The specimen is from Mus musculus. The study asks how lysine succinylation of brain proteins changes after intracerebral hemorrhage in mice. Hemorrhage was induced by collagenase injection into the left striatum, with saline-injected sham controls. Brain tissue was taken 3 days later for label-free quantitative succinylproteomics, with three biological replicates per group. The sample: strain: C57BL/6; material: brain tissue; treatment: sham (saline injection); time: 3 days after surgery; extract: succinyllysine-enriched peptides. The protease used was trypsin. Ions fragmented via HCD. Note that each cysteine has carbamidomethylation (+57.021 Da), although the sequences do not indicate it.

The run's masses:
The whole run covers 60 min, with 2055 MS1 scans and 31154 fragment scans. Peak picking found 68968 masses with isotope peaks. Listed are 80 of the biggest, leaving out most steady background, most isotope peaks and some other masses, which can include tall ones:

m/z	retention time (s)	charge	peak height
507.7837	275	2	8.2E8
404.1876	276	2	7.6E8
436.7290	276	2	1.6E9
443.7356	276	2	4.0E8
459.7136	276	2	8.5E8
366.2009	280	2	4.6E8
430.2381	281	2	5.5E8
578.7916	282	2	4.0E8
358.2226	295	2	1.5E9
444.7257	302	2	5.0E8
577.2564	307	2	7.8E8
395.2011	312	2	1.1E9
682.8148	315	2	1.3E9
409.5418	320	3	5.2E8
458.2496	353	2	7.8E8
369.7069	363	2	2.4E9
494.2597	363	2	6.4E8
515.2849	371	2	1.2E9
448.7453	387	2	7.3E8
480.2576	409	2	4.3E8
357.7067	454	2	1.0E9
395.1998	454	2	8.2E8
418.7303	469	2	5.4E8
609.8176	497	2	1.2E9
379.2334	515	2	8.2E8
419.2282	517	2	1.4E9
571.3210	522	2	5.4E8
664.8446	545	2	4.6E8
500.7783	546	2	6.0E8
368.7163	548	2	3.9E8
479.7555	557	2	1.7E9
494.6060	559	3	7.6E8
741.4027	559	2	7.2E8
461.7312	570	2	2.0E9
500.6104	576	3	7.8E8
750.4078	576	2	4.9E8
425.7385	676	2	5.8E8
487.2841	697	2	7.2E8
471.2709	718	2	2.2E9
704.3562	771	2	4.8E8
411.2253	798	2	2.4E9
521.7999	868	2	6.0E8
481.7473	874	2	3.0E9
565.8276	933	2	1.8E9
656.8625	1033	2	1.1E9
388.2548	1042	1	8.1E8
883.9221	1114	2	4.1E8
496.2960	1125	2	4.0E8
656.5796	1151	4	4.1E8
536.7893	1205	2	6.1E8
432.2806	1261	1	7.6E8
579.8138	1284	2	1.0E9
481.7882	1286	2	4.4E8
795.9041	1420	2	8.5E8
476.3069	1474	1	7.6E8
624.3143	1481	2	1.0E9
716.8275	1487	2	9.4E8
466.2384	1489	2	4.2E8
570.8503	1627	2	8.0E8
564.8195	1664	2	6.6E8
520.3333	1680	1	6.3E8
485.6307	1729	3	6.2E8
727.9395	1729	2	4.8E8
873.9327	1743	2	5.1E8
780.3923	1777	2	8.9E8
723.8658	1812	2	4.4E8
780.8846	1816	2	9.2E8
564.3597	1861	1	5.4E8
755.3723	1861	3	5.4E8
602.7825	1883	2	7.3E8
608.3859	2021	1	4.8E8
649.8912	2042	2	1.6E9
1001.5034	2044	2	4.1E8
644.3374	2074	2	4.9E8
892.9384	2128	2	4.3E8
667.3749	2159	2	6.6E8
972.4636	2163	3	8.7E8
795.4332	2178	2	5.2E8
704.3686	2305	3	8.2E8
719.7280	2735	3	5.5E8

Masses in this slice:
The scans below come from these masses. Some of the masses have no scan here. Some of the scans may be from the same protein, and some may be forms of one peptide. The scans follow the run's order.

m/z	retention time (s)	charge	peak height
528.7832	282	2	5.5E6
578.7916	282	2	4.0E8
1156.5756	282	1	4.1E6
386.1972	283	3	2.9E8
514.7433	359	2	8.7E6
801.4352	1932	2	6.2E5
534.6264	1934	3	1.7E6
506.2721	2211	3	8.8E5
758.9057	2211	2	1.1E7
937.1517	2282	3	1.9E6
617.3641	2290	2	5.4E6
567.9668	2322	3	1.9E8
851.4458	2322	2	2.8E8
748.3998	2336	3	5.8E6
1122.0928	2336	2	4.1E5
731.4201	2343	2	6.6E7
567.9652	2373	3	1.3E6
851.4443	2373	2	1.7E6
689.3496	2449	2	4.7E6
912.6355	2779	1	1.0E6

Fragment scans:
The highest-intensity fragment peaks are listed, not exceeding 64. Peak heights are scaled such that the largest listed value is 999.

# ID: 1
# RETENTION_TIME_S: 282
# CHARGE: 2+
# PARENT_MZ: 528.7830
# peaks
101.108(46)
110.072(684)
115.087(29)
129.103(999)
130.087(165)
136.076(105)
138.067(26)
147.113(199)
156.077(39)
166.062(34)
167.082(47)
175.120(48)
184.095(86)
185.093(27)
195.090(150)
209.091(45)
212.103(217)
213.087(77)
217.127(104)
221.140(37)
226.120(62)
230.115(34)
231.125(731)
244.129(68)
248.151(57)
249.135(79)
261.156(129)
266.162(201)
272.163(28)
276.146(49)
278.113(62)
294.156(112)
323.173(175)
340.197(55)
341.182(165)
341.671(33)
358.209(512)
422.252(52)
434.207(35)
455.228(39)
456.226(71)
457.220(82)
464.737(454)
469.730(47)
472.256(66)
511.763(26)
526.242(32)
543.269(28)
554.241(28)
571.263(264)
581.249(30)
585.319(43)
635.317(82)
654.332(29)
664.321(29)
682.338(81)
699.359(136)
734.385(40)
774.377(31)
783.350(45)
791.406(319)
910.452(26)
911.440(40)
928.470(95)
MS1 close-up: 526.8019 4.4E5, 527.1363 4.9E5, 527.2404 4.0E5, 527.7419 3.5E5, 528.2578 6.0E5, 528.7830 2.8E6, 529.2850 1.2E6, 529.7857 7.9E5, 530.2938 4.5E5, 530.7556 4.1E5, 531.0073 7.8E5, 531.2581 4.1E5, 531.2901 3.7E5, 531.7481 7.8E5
Ions assigned:
147.113 → y1
261.156 → y2
358.209 → y3
472.256 → y4
635.317 → y5
734.385 → y6
791.406 → y7
928.470 → y8
464.737 → y8^2
266.162 → b2
422.252 → b4
585.319 → b5
699.359 → b6
910.452 → b8
129.103 → y1-18
130.087 → y1-17
244.129 → y2-17
340.197 → y3-18
341.182 → y3-17
455.228 → y4-17
774.377 → y7-17
911.440 → y8-17
456.226 → y8-17^2
248.151 → b2-18
249.135 → b2-17
682.338 → b6-17
341.671 → b6-17^2
101.108 → a1
195.090 → int HG
212.103 → int NP
278.113 → int YN
294.156 → int HGV
434.207 → int GVYN
457.220 → int HGVY
110.072 → imm(H)
136.076 → imm(Y)
Ranked matches:
- KHGVYNPNK, 99%
Source protein: Malate dehydrogenase, mitochondrial (Mdh2, P08249)

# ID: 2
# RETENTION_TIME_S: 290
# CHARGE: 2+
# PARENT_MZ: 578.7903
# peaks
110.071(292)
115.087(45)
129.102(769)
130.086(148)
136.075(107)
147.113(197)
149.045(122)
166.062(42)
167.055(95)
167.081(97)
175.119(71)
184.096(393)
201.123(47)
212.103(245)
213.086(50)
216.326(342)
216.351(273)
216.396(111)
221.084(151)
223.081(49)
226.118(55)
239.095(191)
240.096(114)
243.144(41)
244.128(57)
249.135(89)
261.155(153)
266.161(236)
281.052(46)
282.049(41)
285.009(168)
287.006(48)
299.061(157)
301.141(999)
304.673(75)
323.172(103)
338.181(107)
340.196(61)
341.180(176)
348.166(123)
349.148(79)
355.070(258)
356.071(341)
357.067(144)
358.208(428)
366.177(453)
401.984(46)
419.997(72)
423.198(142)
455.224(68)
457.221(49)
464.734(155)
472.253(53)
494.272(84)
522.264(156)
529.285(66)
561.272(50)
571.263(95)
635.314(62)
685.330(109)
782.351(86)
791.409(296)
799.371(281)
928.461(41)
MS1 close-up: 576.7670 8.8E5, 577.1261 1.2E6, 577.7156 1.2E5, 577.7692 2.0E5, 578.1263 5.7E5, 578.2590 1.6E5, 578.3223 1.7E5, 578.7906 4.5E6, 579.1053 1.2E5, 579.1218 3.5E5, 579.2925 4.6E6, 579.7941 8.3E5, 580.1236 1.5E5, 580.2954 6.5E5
Compared with scan 1, this peptide measures about 100.01 Da heavier. Shared peaks include scan 1's y1, y2, y3, y4, y5, y7, y8 and y8^2. Moved by the same mass: scan 1's b2 to 366.177, b4 to 522.264, b5 to 685.330, b6 to 799.371.
Ions assigned:
147.113 → y1
261.155 → y2
358.208 → y3
472.253 → y4
635.314 → y5
791.409 → y7
928.461 → y8
464.734 → y8^2
366.177 → b2
423.198 → b3
522.264 → b4
685.330 → b5
799.371 → b6
129.102 → y1-18
130.086 → y1-17
243.144 → y2-18
244.128 → y2-17
340.196 → y3-18
341.180 → y3-17
455.224 → y4-17
348.166 → b2-18
349.148 → b2-17
782.351 → b6-17
201.123 → a1
338.181 → a2
494.272 → a4
457.221 → int HGVY
110.071 → imm(H)
136.075 → imm(Y)
Ranked matches:
- K[+100.0160]HGVYNPNK, 99%
Source protein: Malate dehydrogenase, mitochondrial (Mdh2, P08249)

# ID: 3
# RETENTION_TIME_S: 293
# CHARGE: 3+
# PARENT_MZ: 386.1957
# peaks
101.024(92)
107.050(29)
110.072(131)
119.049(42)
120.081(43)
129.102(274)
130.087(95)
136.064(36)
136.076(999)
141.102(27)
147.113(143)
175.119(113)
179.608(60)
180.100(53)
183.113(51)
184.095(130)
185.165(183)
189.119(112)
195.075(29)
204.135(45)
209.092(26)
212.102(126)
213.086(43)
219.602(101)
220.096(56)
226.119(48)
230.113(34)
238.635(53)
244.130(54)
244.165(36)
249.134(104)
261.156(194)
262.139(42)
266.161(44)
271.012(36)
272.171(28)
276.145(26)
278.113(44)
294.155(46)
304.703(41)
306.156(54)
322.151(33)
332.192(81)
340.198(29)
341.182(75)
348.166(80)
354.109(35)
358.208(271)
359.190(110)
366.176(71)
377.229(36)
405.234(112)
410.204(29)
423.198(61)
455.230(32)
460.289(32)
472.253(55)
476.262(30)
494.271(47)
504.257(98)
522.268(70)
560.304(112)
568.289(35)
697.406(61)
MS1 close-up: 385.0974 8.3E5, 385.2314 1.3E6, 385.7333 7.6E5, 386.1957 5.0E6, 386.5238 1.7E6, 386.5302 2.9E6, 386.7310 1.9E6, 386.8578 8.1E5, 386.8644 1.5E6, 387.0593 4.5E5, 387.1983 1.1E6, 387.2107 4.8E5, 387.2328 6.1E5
Same neutral mass as scan 2, at another charge and at about the same time. Recurring here: that scan's b2, b3, b4, y1, y2, y3 and y4.
Ions assigned:
147.113 → y1
261.156 → y2
358.208 → y3
179.608 → y3^2
472.253 → y4
366.176 → b2
423.198 → b3
212.102 → b3^2
522.268 → b4
129.102 → y1-18
130.087 → y1-17
244.130 → y2-17
340.198 → y3-18
341.182 → y3-17
455.230 → y4-17
348.166 → b2-18
504.257 → b4-18
494.271 → a4
278.113 → int YN
294.155 → int HGV
110.072 → imm(H)
136.076 → imm(Y)
Ranked matches:
- K[+100.0160]HGVYNPNK, 99%
Source protein: Malate dehydrogenase, mitochondrial (Mdh2, P08249)

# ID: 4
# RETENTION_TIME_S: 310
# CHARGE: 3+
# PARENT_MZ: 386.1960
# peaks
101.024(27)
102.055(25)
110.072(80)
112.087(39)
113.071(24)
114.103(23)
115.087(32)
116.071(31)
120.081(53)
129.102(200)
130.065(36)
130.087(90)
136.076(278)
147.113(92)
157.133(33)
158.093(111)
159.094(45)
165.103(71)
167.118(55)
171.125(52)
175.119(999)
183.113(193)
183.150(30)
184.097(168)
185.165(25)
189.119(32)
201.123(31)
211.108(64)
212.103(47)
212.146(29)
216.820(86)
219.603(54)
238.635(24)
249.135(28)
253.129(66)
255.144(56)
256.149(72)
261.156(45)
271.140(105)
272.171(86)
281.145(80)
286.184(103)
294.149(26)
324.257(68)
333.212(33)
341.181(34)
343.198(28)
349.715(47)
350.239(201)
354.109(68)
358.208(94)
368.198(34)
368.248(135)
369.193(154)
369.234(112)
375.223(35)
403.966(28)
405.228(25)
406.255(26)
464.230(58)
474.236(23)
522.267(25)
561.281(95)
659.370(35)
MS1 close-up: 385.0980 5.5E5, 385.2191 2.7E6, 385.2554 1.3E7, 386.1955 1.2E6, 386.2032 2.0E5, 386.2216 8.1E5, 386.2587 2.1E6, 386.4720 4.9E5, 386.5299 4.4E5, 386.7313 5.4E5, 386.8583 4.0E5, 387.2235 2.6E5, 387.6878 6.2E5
Same neutral mass as scan 2, at another charge and at about the same time. Recurring here: that scan's b4, y1, y2 and y3.
Ions assigned:
147.113 → y1
261.156 → y2
358.208 → y3
212.103 → b3^2
522.267 → b4
129.102 → y1-18
130.087 → y1-17
341.181 → y3-17
201.123 → a1
110.072 → imm(H)
136.076 → imm(Y)
Ranked matches:
- K[+100.0160]HGVYNPNK, 98%
Source protein: Malate dehydrogenase, mitochondrial (Mdh2, P08249)

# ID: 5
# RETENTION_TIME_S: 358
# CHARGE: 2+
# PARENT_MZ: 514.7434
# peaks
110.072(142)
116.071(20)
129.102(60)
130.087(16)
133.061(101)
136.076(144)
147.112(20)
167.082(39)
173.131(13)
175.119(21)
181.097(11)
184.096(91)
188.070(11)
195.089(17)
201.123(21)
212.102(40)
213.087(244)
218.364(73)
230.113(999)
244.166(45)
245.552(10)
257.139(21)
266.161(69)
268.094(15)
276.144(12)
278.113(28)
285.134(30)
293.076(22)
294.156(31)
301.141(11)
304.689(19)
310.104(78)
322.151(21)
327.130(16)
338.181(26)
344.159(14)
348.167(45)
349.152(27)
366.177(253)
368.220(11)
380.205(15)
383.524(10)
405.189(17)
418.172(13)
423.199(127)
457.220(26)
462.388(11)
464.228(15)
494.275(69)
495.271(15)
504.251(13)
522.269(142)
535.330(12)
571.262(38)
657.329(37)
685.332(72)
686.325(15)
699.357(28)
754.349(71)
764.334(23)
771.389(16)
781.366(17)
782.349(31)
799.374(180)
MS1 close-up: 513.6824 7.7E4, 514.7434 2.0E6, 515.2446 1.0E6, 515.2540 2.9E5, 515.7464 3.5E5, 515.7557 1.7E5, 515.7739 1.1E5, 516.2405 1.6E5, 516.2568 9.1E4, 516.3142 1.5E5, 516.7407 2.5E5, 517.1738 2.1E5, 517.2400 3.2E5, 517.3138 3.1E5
Against scan 3, the neutral mass is about 128.09 Da lighter. The peaks in common include scan 3's b2, b3 and b4. Moved by the same mass: scan 3's y2 to 133.061 (y1 here), y3 to 230.113 (y2 here), y4 to 344.159 (y3 here).
Ions assigned:
133.061 → y1
230.113 → y2
344.159 → y3
366.177 → b2
423.199 → b3
522.269 → b4
685.332 → b5
799.374 → b6
212.102 → y2-18
213.087 → y2-17
327.130 → y3-17
348.167 → b2-18
349.152 → b2-17
405.189 → b3-18
781.366 → b6-18
782.349 → b6-17
201.123 → a1
338.181 → a2
494.275 → a4
195.089 → int HG
278.113 → int YN
294.156 → int HGV
457.220 → int HGVY
110.072 → imm(H)
136.076 → imm(Y)
Ranked matches:
- K[+100.0160]HGVYNPN, 90%
Source protein: Malate dehydrogenase, mitochondrial (Mdh2, P08249)

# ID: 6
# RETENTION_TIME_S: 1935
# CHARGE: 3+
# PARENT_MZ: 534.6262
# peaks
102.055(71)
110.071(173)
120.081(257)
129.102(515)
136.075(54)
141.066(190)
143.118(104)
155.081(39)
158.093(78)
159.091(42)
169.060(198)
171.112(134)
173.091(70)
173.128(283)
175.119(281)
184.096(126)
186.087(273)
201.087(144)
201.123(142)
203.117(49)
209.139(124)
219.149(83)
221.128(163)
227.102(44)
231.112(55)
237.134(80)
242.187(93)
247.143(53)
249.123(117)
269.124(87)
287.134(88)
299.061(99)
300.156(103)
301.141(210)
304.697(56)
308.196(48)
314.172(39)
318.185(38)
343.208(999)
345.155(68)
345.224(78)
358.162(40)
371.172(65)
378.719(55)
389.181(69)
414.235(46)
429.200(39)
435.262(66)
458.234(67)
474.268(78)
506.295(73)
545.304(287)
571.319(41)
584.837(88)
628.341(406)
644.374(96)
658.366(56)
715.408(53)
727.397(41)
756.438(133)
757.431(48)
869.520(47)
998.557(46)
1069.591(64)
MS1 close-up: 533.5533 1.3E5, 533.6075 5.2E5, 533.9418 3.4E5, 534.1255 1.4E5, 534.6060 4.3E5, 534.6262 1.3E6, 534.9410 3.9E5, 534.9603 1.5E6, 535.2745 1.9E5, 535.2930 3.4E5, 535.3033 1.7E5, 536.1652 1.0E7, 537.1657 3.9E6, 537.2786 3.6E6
Ions assigned:
175.119 → y1
343.208 → y3
458.234 → y4
571.319 → y5
628.341 → y6
756.438 → y7
378.719 → y7^2
869.520 → y8
435.262 → y8^2
998.557 → y9
1069.591 → y10
584.837 → y11^2
658.366 → y12^2
186.087 → b2
287.134 → b3
169.060 → b2-17
269.124 → b3-18
158.093 → a2
143.118 → int VA-28
171.112 → int VA
173.091 → int AE-28
201.087 → int AE
219.149 → int FV-28
221.128 → int TF-28
231.112 → int TF-18
242.187 → int LK
247.143 → int FV
249.123 → int TF
300.156 → int VAE
314.172 → int AEL
414.235 → int KGLD
102.055 → imm(E)
120.081 → imm(F)
Ranked matches:
- ANTFVAELKGLDPAR, 99%
Source protein: Malate dehydrogenase, mitochondrial (Mdh2, P08249)

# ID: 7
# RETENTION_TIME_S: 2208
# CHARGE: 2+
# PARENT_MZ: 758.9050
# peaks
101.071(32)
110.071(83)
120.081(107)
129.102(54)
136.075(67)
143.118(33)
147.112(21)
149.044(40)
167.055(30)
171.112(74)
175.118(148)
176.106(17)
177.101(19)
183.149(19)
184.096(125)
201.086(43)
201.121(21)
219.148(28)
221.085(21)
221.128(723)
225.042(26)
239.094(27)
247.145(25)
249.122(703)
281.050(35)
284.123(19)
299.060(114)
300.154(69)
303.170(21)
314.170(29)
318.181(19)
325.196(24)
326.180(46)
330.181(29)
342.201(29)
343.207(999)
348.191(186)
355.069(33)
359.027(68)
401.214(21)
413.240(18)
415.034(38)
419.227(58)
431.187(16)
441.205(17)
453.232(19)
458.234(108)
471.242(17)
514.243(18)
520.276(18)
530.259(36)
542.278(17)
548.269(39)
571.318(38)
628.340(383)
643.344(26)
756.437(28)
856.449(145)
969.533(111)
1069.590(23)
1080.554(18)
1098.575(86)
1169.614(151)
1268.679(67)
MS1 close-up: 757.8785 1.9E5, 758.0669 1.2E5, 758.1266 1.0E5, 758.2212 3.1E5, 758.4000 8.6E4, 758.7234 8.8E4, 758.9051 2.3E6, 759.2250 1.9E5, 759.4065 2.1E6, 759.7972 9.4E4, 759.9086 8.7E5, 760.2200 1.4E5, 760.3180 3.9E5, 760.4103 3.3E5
Compared with scan 6, this peptide measures about 85.06 Da lighter. Shared peaks include scan 6's y1, y3, y4, y5 and y6.
Ions assigned:
175.118 → y1
343.207 → y3
458.234 → y4
571.318 → y5
628.340 → y6
856.449 → y7
969.533 → y8
1098.575 → y9
1169.614 → y10
1268.679 → y11
249.122 → b2
348.191 → b3
419.227 → b4
548.269 → b5
325.196 → y3-18
326.180 → y3-17
441.205 → y4-17
330.181 → b3-18
401.214 → b4-18
530.259 → b5-18
643.344 → b6-18
221.128 → a2
520.276 → a5
143.118 → int VA-28
171.112 → int VA
201.086 → int AE
219.148 → int FV-28
247.145 → int FV
284.123 → int DPA
300.154 → int VAE
314.170 → int AEL
318.181 → int FVA
342.201 → int LK[+100.0160]
413.240 → int VAEL
453.232 → int ELK[+100.0160]-18
471.242 → int ELK[+100.0160]
542.278 → int AELK[+100.0160]
120.081 → imm(F)
Ranked matches:
- TFVAELK[+100.0160]GLDPAR, 90%
Source protein: Malate dehydrogenase, mitochondrial (Mdh2, P08249)

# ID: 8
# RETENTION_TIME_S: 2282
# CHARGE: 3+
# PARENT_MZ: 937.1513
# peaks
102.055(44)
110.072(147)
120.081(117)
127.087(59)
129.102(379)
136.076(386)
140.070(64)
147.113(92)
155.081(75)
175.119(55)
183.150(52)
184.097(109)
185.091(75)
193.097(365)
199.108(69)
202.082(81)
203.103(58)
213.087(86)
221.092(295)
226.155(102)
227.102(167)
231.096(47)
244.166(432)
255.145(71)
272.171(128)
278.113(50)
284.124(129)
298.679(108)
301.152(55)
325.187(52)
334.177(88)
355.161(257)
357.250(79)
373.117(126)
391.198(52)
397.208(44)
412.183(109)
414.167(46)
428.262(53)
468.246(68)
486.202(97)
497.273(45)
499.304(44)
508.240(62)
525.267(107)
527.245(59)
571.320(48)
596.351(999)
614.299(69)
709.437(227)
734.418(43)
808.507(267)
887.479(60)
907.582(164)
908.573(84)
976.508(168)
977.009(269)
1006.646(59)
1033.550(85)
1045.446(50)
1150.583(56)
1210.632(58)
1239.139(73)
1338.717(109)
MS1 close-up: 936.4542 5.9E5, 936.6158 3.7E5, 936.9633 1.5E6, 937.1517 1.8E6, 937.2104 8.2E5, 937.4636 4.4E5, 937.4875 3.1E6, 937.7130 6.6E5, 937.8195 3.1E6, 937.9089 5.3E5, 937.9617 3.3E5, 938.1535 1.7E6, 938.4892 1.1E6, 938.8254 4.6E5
Ions assigned:
175.119 → y1
272.171 → y2
428.262 → y4
499.304 → y5
596.351 → y6
298.679 → y6^2
709.437 → y7
808.507 → y8
907.582 → y9
1006.646 → y10
1338.717 → y13
976.508 → y18^2
221.092 → b2
334.177 → b3
391.198 → b4
255.145 → y2-17
193.097 → a2
127.087 → int GP-28
155.081 → int GP
185.091 → int PD-28
199.108 → int PE-28
213.087 → int PD
227.102 → int PE
284.124 → int GPE
325.187 → int PAGV
355.161 → int PEQ
373.117 → int PDC
397.208 → int LGPE
412.183 → int GPEQ
468.246 → int PEQL
486.202 → int LPDC
614.299 → int PDCLK
102.055 → imm(E)
136.076 → imm(Y)
977.009 → y18^2 isotope
Ranked matches:
- GYLGPEQLPDCLKGCDVVVIPAGVPR, 99%
Source protein: Malate dehydrogenase, mitochondrial (Mdh2, P08249)

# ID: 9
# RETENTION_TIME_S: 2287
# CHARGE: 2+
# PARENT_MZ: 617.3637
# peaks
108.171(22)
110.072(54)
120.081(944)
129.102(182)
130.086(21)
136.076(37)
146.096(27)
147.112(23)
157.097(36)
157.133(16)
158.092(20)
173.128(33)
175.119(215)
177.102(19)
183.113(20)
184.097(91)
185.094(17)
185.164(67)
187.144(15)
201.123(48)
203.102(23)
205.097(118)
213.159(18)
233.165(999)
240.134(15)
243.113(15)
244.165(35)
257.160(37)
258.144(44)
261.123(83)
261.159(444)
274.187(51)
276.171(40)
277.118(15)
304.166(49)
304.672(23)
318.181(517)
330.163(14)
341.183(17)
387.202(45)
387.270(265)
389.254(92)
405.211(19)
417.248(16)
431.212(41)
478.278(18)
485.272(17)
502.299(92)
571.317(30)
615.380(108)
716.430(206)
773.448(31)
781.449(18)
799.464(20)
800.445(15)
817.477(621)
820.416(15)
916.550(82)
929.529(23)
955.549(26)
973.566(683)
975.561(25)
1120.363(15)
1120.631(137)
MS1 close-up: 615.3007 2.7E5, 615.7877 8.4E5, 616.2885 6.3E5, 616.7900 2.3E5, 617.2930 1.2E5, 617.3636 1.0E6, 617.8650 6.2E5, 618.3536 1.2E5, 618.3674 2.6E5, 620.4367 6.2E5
Ions assigned:
175.119 → y1
274.187 → y2
387.270 → y3
502.299 → y4
615.380 → y5
716.430 → y6
817.477 → y7
916.550 → y8
973.566 → y9
1120.631 → y10
261.159 → b2
318.181 → b3
417.248 → b4
158.092 → y1-17
257.160 → y2-17
485.272 → y4-17
799.464 → y7-18
800.445 → y7-17
955.549 → y9-18
478.278 → y9-18^2
233.165 → a2
389.254 → a4
129.102 → int GV-28
157.097 → int GV
173.128 → int VT-28
177.102 → int FG-28
183.113 → int VT-18
185.164 → int IV-28
201.123 → int VT
203.102 → int TT
205.097 → int FG
213.159 → int IV
240.134 → int GVT-18
258.144 → int GVT
304.166 → int FGV
330.163 → int TLD
405.211 → int FGVT
431.212 → int TTLD
120.081 → imm(F)
Ranked matches:
- IFGVTTLDIVR, 99%
Source protein: Malate dehydrogenase, mitochondrial (Mdh2, P08249)

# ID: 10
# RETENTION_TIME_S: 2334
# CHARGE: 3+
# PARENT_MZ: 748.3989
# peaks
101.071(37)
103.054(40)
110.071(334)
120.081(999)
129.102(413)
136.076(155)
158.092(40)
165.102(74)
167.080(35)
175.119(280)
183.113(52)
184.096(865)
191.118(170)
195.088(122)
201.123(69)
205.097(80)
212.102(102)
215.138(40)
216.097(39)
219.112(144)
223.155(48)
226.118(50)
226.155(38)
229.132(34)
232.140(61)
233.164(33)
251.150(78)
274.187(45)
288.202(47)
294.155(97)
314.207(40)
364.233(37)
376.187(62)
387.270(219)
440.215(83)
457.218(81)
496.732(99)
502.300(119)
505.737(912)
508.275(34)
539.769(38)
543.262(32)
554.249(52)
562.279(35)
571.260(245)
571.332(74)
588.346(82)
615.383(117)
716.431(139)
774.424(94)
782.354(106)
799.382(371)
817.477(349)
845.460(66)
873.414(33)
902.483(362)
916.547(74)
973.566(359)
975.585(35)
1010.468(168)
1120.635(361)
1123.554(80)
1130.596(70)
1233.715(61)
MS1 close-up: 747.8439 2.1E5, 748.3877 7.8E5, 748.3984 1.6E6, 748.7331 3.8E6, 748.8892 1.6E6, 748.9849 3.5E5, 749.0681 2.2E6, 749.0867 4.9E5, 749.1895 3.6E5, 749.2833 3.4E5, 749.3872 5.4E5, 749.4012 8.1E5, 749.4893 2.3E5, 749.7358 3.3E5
Compared with scan 9, the neutral mass is about 1009.46 Da heavier. Shared peaks include that scan's y3, y4, y5, y6, y7, y8, y9 and y10.
Ions assigned:
175.119 → y1
274.187 → y2
387.270 → y3
502.300 → y4
615.383 → y5
716.431 → y6
817.477 → y7
916.547 → y8
973.566 → y9
1120.635 → y10
1233.715 → y11
195.088 → b2
294.155 → b3
457.218 → b4
571.260 → b5
782.354 → b7
1010.468 → b8
505.737 → b8^2
1123.554 → b9
562.279 → b9^2
158.092 → y1-17
496.732 → b8-18^2
183.113 → int VT-18
201.123 → int VT
205.097 → int FG
212.102 → int NP
215.138 → int TL
440.215 → int PNK[+100.0160]
110.071 → imm(H)
120.081 → imm(F)
136.076 → imm(Y)
Ranked matches:
- HGVYNPNK[+100.0160]IFGVTTLDIVR, 99%
Source protein: Malate dehydrogenase, mitochondrial (Mdh2, P08249)

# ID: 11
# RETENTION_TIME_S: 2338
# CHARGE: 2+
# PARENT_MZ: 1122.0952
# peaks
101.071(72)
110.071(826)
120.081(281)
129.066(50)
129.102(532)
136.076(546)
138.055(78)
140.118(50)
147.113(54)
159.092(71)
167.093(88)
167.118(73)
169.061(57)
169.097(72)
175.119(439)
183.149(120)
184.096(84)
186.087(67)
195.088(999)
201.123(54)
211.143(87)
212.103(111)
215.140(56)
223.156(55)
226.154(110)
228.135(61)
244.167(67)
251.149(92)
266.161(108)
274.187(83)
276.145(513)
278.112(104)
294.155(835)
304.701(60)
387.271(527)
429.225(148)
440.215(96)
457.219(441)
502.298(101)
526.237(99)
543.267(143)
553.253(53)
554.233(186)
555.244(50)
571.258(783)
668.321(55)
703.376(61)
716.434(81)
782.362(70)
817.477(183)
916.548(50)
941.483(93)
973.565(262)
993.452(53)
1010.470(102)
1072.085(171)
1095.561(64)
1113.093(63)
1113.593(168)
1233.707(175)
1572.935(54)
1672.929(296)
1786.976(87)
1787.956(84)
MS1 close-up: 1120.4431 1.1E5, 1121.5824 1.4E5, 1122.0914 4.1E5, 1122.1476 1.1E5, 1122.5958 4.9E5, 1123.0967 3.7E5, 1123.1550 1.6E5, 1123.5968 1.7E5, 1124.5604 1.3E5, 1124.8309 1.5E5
Same neutral mass as scan 10, at another charge and at about the same time. The peaks in common include scan 10's y2, y3, y4, y6, y7, y8, y9 and y11.
Ions assigned:
175.119 → y1
274.187 → y2
387.271 → y3
502.298 → y4
716.434 → y6
817.477 → y7
916.548 → y8
973.565 → y9
1233.707 → y11
1672.929 → y14
1786.976 → y15
195.088 → b2
294.155 → b3
457.219 → b4
571.258 → b5
668.321 → b6
782.362 → b7
1010.470 → b8
276.145 → b3-18
553.253 → b5-18
554.233 → b5-17
993.452 → b8-17
167.093 → a2
266.161 → a3
429.225 → a4
543.267 → a5
1113.093 → p-18^2
1113.593 → p-17^2
201.123 → int VT
212.103 → int NP
215.140 → int TL
278.112 → int YN
440.215 → int PNK[+100.0160]
110.071 → imm(H)
120.081 → imm(F)
136.076 → imm(Y)
Ranked matches:
- HGVYNPNK[+100.0160]IFGVTTLDIVR, 99%
Source protein: Malate dehydrogenase, mitochondrial (Mdh2, P08249)

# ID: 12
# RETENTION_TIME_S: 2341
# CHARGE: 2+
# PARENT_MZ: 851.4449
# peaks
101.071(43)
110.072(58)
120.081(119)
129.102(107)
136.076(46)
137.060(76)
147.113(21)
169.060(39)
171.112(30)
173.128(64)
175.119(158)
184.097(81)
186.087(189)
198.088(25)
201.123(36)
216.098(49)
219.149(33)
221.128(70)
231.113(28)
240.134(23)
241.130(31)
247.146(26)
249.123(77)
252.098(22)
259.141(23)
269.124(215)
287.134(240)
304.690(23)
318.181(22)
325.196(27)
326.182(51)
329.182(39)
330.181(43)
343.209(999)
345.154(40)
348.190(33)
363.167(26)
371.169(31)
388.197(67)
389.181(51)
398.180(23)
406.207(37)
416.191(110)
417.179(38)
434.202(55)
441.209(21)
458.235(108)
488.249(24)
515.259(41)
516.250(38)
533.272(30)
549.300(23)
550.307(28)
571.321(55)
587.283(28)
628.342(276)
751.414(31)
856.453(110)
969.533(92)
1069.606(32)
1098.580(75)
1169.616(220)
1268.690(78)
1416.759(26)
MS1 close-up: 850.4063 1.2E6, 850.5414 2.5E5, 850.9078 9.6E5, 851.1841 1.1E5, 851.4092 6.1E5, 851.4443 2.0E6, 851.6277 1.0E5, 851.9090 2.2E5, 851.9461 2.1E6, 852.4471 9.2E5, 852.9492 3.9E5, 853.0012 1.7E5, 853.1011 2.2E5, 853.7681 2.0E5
Relative to scan 6, this peptide measures about 100.02 Da heavier. Recurring here: that scan's b2, b3, y1, y3, y4, y5 and y6. Shifted by that mass: scan 6's y7 to 856.453, y8 to 969.533, y9 to 1098.580, y10 to 1169.616.
Ions assigned:
175.119 → y1
343.209 → y3
458.235 → y4
571.321 → y5
628.342 → y6
856.453 → y7
969.533 → y8
1098.580 → y9
1169.616 → y10
1268.690 → y11
186.087 → b2
287.134 → b3
434.202 → b4
533.272 → b5
325.196 → y3-18
326.182 → y3-17
441.209 → y4-17
169.060 → b2-17
269.124 → b3-18
416.191 → b4-18
417.179 → b4-17
515.259 → b5-18
516.250 → b5-17
587.283 → b6-17
259.141 → a3
406.207 → a4
171.112 → int VA
198.088 → int NT-18
216.098 → int NT
219.149 → int FV-28
221.128 → int TF-28
231.113 → int TF-18
247.146 → int FV
249.123 → int TF
318.181 → int FVA
330.181 → int TFV-18
345.154 → int NTF-18
348.190 → int TFV
363.167 → int NTF
120.081 → imm(F)
Ranked matches:
- ANTFVAELK[+100.0160]GLDPAR, 99%
Source protein: Malate dehydrogenase, mitochondrial (Mdh2, P08249)

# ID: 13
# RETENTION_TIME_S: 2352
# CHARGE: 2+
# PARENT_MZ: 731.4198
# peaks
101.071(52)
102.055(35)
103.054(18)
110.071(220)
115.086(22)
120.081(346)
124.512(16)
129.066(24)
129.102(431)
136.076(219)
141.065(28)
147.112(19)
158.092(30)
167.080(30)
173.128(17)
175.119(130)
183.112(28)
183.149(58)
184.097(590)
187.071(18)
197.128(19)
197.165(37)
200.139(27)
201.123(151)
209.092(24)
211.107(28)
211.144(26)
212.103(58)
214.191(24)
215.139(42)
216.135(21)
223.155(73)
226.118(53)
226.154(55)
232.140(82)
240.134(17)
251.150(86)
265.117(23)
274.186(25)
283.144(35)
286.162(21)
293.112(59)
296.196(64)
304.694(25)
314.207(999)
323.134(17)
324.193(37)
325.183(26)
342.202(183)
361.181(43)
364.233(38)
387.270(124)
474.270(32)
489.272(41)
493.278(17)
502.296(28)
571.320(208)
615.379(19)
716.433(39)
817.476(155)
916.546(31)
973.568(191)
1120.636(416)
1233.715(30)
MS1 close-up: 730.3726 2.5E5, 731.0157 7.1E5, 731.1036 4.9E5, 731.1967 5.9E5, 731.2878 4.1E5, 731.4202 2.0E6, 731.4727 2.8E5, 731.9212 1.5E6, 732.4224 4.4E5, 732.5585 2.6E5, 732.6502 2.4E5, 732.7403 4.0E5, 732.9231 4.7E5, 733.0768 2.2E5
Compared with scan 10, the neutral mass is about 781.35 Da lighter. The peaks in common include that scan's y4, y5, y6, y7, y8, y9, y10 and y11. Shifted by that mass: that scan's b9 to 342.202 (b2 here).
Ions assigned:
175.119 → y1
274.186 → y2
387.270 → y3
502.296 → y4
615.379 → y5
716.433 → y6
817.476 → y7
916.546 → y8
973.568 → y9
1120.636 → y10
1233.715 → y11
342.202 → b2
489.272 → b3
158.092 → y1-17
324.193 → b2-18
201.123 → a1
314.207 → a2
197.128 → int TL-18
215.139 → int TL
120.081 → imm(F)
Ranked matches:
- K[+100.0160]IFGVTTLDIVR, 90%
Source protein: Malate dehydrogenase, mitochondrial (Mdh2, P08249)

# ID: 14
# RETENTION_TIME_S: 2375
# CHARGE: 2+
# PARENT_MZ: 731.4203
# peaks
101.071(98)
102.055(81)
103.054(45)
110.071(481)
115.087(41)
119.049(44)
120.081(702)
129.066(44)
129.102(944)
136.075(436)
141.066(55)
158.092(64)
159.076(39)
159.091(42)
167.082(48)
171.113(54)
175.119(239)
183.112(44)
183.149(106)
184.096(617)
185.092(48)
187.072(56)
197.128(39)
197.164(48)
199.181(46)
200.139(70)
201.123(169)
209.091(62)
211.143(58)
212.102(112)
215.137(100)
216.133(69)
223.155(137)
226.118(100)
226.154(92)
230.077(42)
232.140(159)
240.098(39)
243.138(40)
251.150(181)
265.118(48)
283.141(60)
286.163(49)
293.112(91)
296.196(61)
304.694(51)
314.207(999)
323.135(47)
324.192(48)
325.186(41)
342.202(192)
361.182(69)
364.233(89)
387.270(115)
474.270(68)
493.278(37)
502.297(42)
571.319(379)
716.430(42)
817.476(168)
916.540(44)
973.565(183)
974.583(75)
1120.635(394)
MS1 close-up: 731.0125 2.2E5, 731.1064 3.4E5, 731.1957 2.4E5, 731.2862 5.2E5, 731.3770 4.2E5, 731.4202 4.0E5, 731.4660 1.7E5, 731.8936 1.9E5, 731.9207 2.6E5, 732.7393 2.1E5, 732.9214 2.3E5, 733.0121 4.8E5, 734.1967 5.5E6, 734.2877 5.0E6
Same precursor as scan 13 and at about the same time. The peaks in common include scan 13's y1, y3, y4, y6, y7, y8, y9 and y10.
Ions assigned:
175.119 → y1
387.270 → y3
502.297 → y4
716.430 → y6
817.476 → y7
916.540 → y8
973.565 → y9
1120.635 → y10
342.202 → b2
158.092 → y1-17
324.192 → b2-18
201.123 → a1
314.207 → a2
120.081 → imm(F)
Ranked matches:
- K[+100.0160]IFGVTTLDIVR, 90%
Source protein: Malate dehydrogenase, mitochondrial (Mdh2, P08249)

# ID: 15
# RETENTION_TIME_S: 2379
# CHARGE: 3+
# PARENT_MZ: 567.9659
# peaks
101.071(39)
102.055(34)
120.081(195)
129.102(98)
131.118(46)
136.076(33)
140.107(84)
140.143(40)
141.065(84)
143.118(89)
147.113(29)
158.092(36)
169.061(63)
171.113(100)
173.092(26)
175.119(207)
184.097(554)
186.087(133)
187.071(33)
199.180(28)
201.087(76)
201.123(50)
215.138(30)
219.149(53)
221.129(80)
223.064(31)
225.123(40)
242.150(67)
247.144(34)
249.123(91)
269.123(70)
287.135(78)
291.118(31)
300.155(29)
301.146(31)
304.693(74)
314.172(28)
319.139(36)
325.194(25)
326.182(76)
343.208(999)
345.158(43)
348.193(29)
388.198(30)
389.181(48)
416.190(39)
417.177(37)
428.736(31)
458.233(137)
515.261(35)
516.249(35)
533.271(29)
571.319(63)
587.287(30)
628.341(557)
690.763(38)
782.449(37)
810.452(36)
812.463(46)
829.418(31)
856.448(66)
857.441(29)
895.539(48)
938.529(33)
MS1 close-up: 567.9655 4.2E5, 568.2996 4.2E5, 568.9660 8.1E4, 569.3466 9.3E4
Same neutral mass as scan 12, in a different charge state. Recurring here: scan 12's b3, b5, y1, y3, y4, y5, y6 and y7.
Ions assigned:
175.119 → y1
343.208 → y3
458.233 → y4
571.319 → y5
628.341 → y6
856.448 → y7
186.087 → b2
287.135 → b3
533.271 → b5
326.182 → y3-17
169.061 → b2-17
269.123 → b3-18
416.190 → b4-18
417.177 → b4-17
515.261 → b5-18
516.249 → b5-17
587.287 → b6-17
158.092 → a2
143.118 → int VA-28
171.113 → int VA
173.092 → int AE-28
201.087 → int AE
219.149 → int FV-28
221.129 → int TF-28
247.144 → int FV
249.123 → int TF
300.155 → int VAE
314.172 → int AEL
348.193 → int TFV
102.055 → imm(E)
120.081 → imm(F)
Ranked matches:
- ANTFVAELK[+100.0160]GLDPAR, 99%
Source protein: Malate dehydrogenase, mitochondrial (Mdh2, P08249)

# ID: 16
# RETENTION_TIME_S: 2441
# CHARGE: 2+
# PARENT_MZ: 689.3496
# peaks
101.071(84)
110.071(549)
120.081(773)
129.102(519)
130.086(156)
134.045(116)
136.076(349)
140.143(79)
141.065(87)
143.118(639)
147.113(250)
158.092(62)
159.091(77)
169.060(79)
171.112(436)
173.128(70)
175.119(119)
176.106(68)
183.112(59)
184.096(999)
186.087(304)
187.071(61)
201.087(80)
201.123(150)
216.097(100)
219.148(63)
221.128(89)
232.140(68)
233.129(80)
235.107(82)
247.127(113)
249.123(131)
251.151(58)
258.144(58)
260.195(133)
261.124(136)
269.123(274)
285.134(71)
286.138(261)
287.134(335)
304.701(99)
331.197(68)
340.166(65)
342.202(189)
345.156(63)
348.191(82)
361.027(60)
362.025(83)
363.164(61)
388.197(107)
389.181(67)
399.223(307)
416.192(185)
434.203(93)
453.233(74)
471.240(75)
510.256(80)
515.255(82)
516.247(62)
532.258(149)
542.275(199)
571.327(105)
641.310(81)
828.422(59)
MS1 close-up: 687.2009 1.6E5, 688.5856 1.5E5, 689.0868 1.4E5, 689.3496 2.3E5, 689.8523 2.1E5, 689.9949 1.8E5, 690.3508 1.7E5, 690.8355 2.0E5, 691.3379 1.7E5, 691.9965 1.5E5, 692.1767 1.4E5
Against scan 12, the neutral mass is about 324.19 Da lighter. The peaks in common include that scan's b2, b3 and b4. Moved by the same mass: that scan's y4 to 134.045 (y1 here), y5 to 247.127 (y2 here), y7 to 532.258 (y4 here).
Ions assigned:
134.045 → y1
247.127 → y2
532.258 → y4
186.087 → b2
287.134 → b3
434.203 → b4
286.138 → y3-18
169.060 → b2-17
269.123 → b3-18
416.192 → b4-18
515.255 → b5-18
516.247 → b5-17
828.422 → b8-18
158.092 → a2
345.156 → int NTF-18
348.191 → int TFV
363.164 → int NTF
399.223 → int LK[+100.0160]G
120.081 → imm(F)
Ranked matches:
- ANTFVAELK[+100.0160]GLD, 90%
Source protein: Malate dehydrogenase, mitochondrial (Mdh2, P08249)

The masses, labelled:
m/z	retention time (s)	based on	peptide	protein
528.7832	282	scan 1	KHGVYNPNK	Mdh2
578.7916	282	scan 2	K[+100.0160]HGVYNPNK	Mdh2
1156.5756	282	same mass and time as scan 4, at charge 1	K[+100.0160]HGVYNPNK	Mdh2
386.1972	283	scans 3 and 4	K[+100.0160]HGVYNPNK	Mdh2
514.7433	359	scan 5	K[+100.0160]HGVYNPN	Mdh2
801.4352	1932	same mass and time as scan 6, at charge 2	ANTFVAELKGLDPAR	Mdh2
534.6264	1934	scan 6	ANTFVAELKGLDPAR	Mdh2
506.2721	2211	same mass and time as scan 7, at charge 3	TFVAELK[+100.0160]GLDPAR	Mdh2
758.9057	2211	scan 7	TFVAELK[+100.0160]GLDPAR	Mdh2
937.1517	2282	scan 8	GYLGPEQLPDCLKGCDVVVIPAGVPR	Mdh2
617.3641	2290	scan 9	IFGVTTLDIVR	Mdh2
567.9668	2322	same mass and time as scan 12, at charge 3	ANTFVAELK[+100.0160]GLDPAR	Mdh2
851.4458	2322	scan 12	ANTFVAELK[+100.0160]GLDPAR	Mdh2
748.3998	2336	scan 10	HGVYNPNK[+100.0160]IFGVTTLDIVR	Mdh2
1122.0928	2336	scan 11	HGVYNPNK[+100.0160]IFGVTTLDIVR	Mdh2
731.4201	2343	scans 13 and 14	K[+100.0160]IFGVTTLDIVR	Mdh2
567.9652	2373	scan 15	ANTFVAELK[+100.0160]GLDPAR	Mdh2
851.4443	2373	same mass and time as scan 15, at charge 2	ANTFVAELK[+100.0160]GLDPAR	Mdh2
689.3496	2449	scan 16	ANTFVAELK[+100.0160]GLD	Mdh2
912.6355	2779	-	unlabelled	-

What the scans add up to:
- Scans 1, 2, 3, 4, 5, 6, 7, 8, 9, 10, 11, 12, 13, 14, 15 and 16: 9 peptides of Malate dehydrogenase, mitochondrial (Mdh2, P08249). These scans cover residues 79-104 and 157-191 of its 338 residues.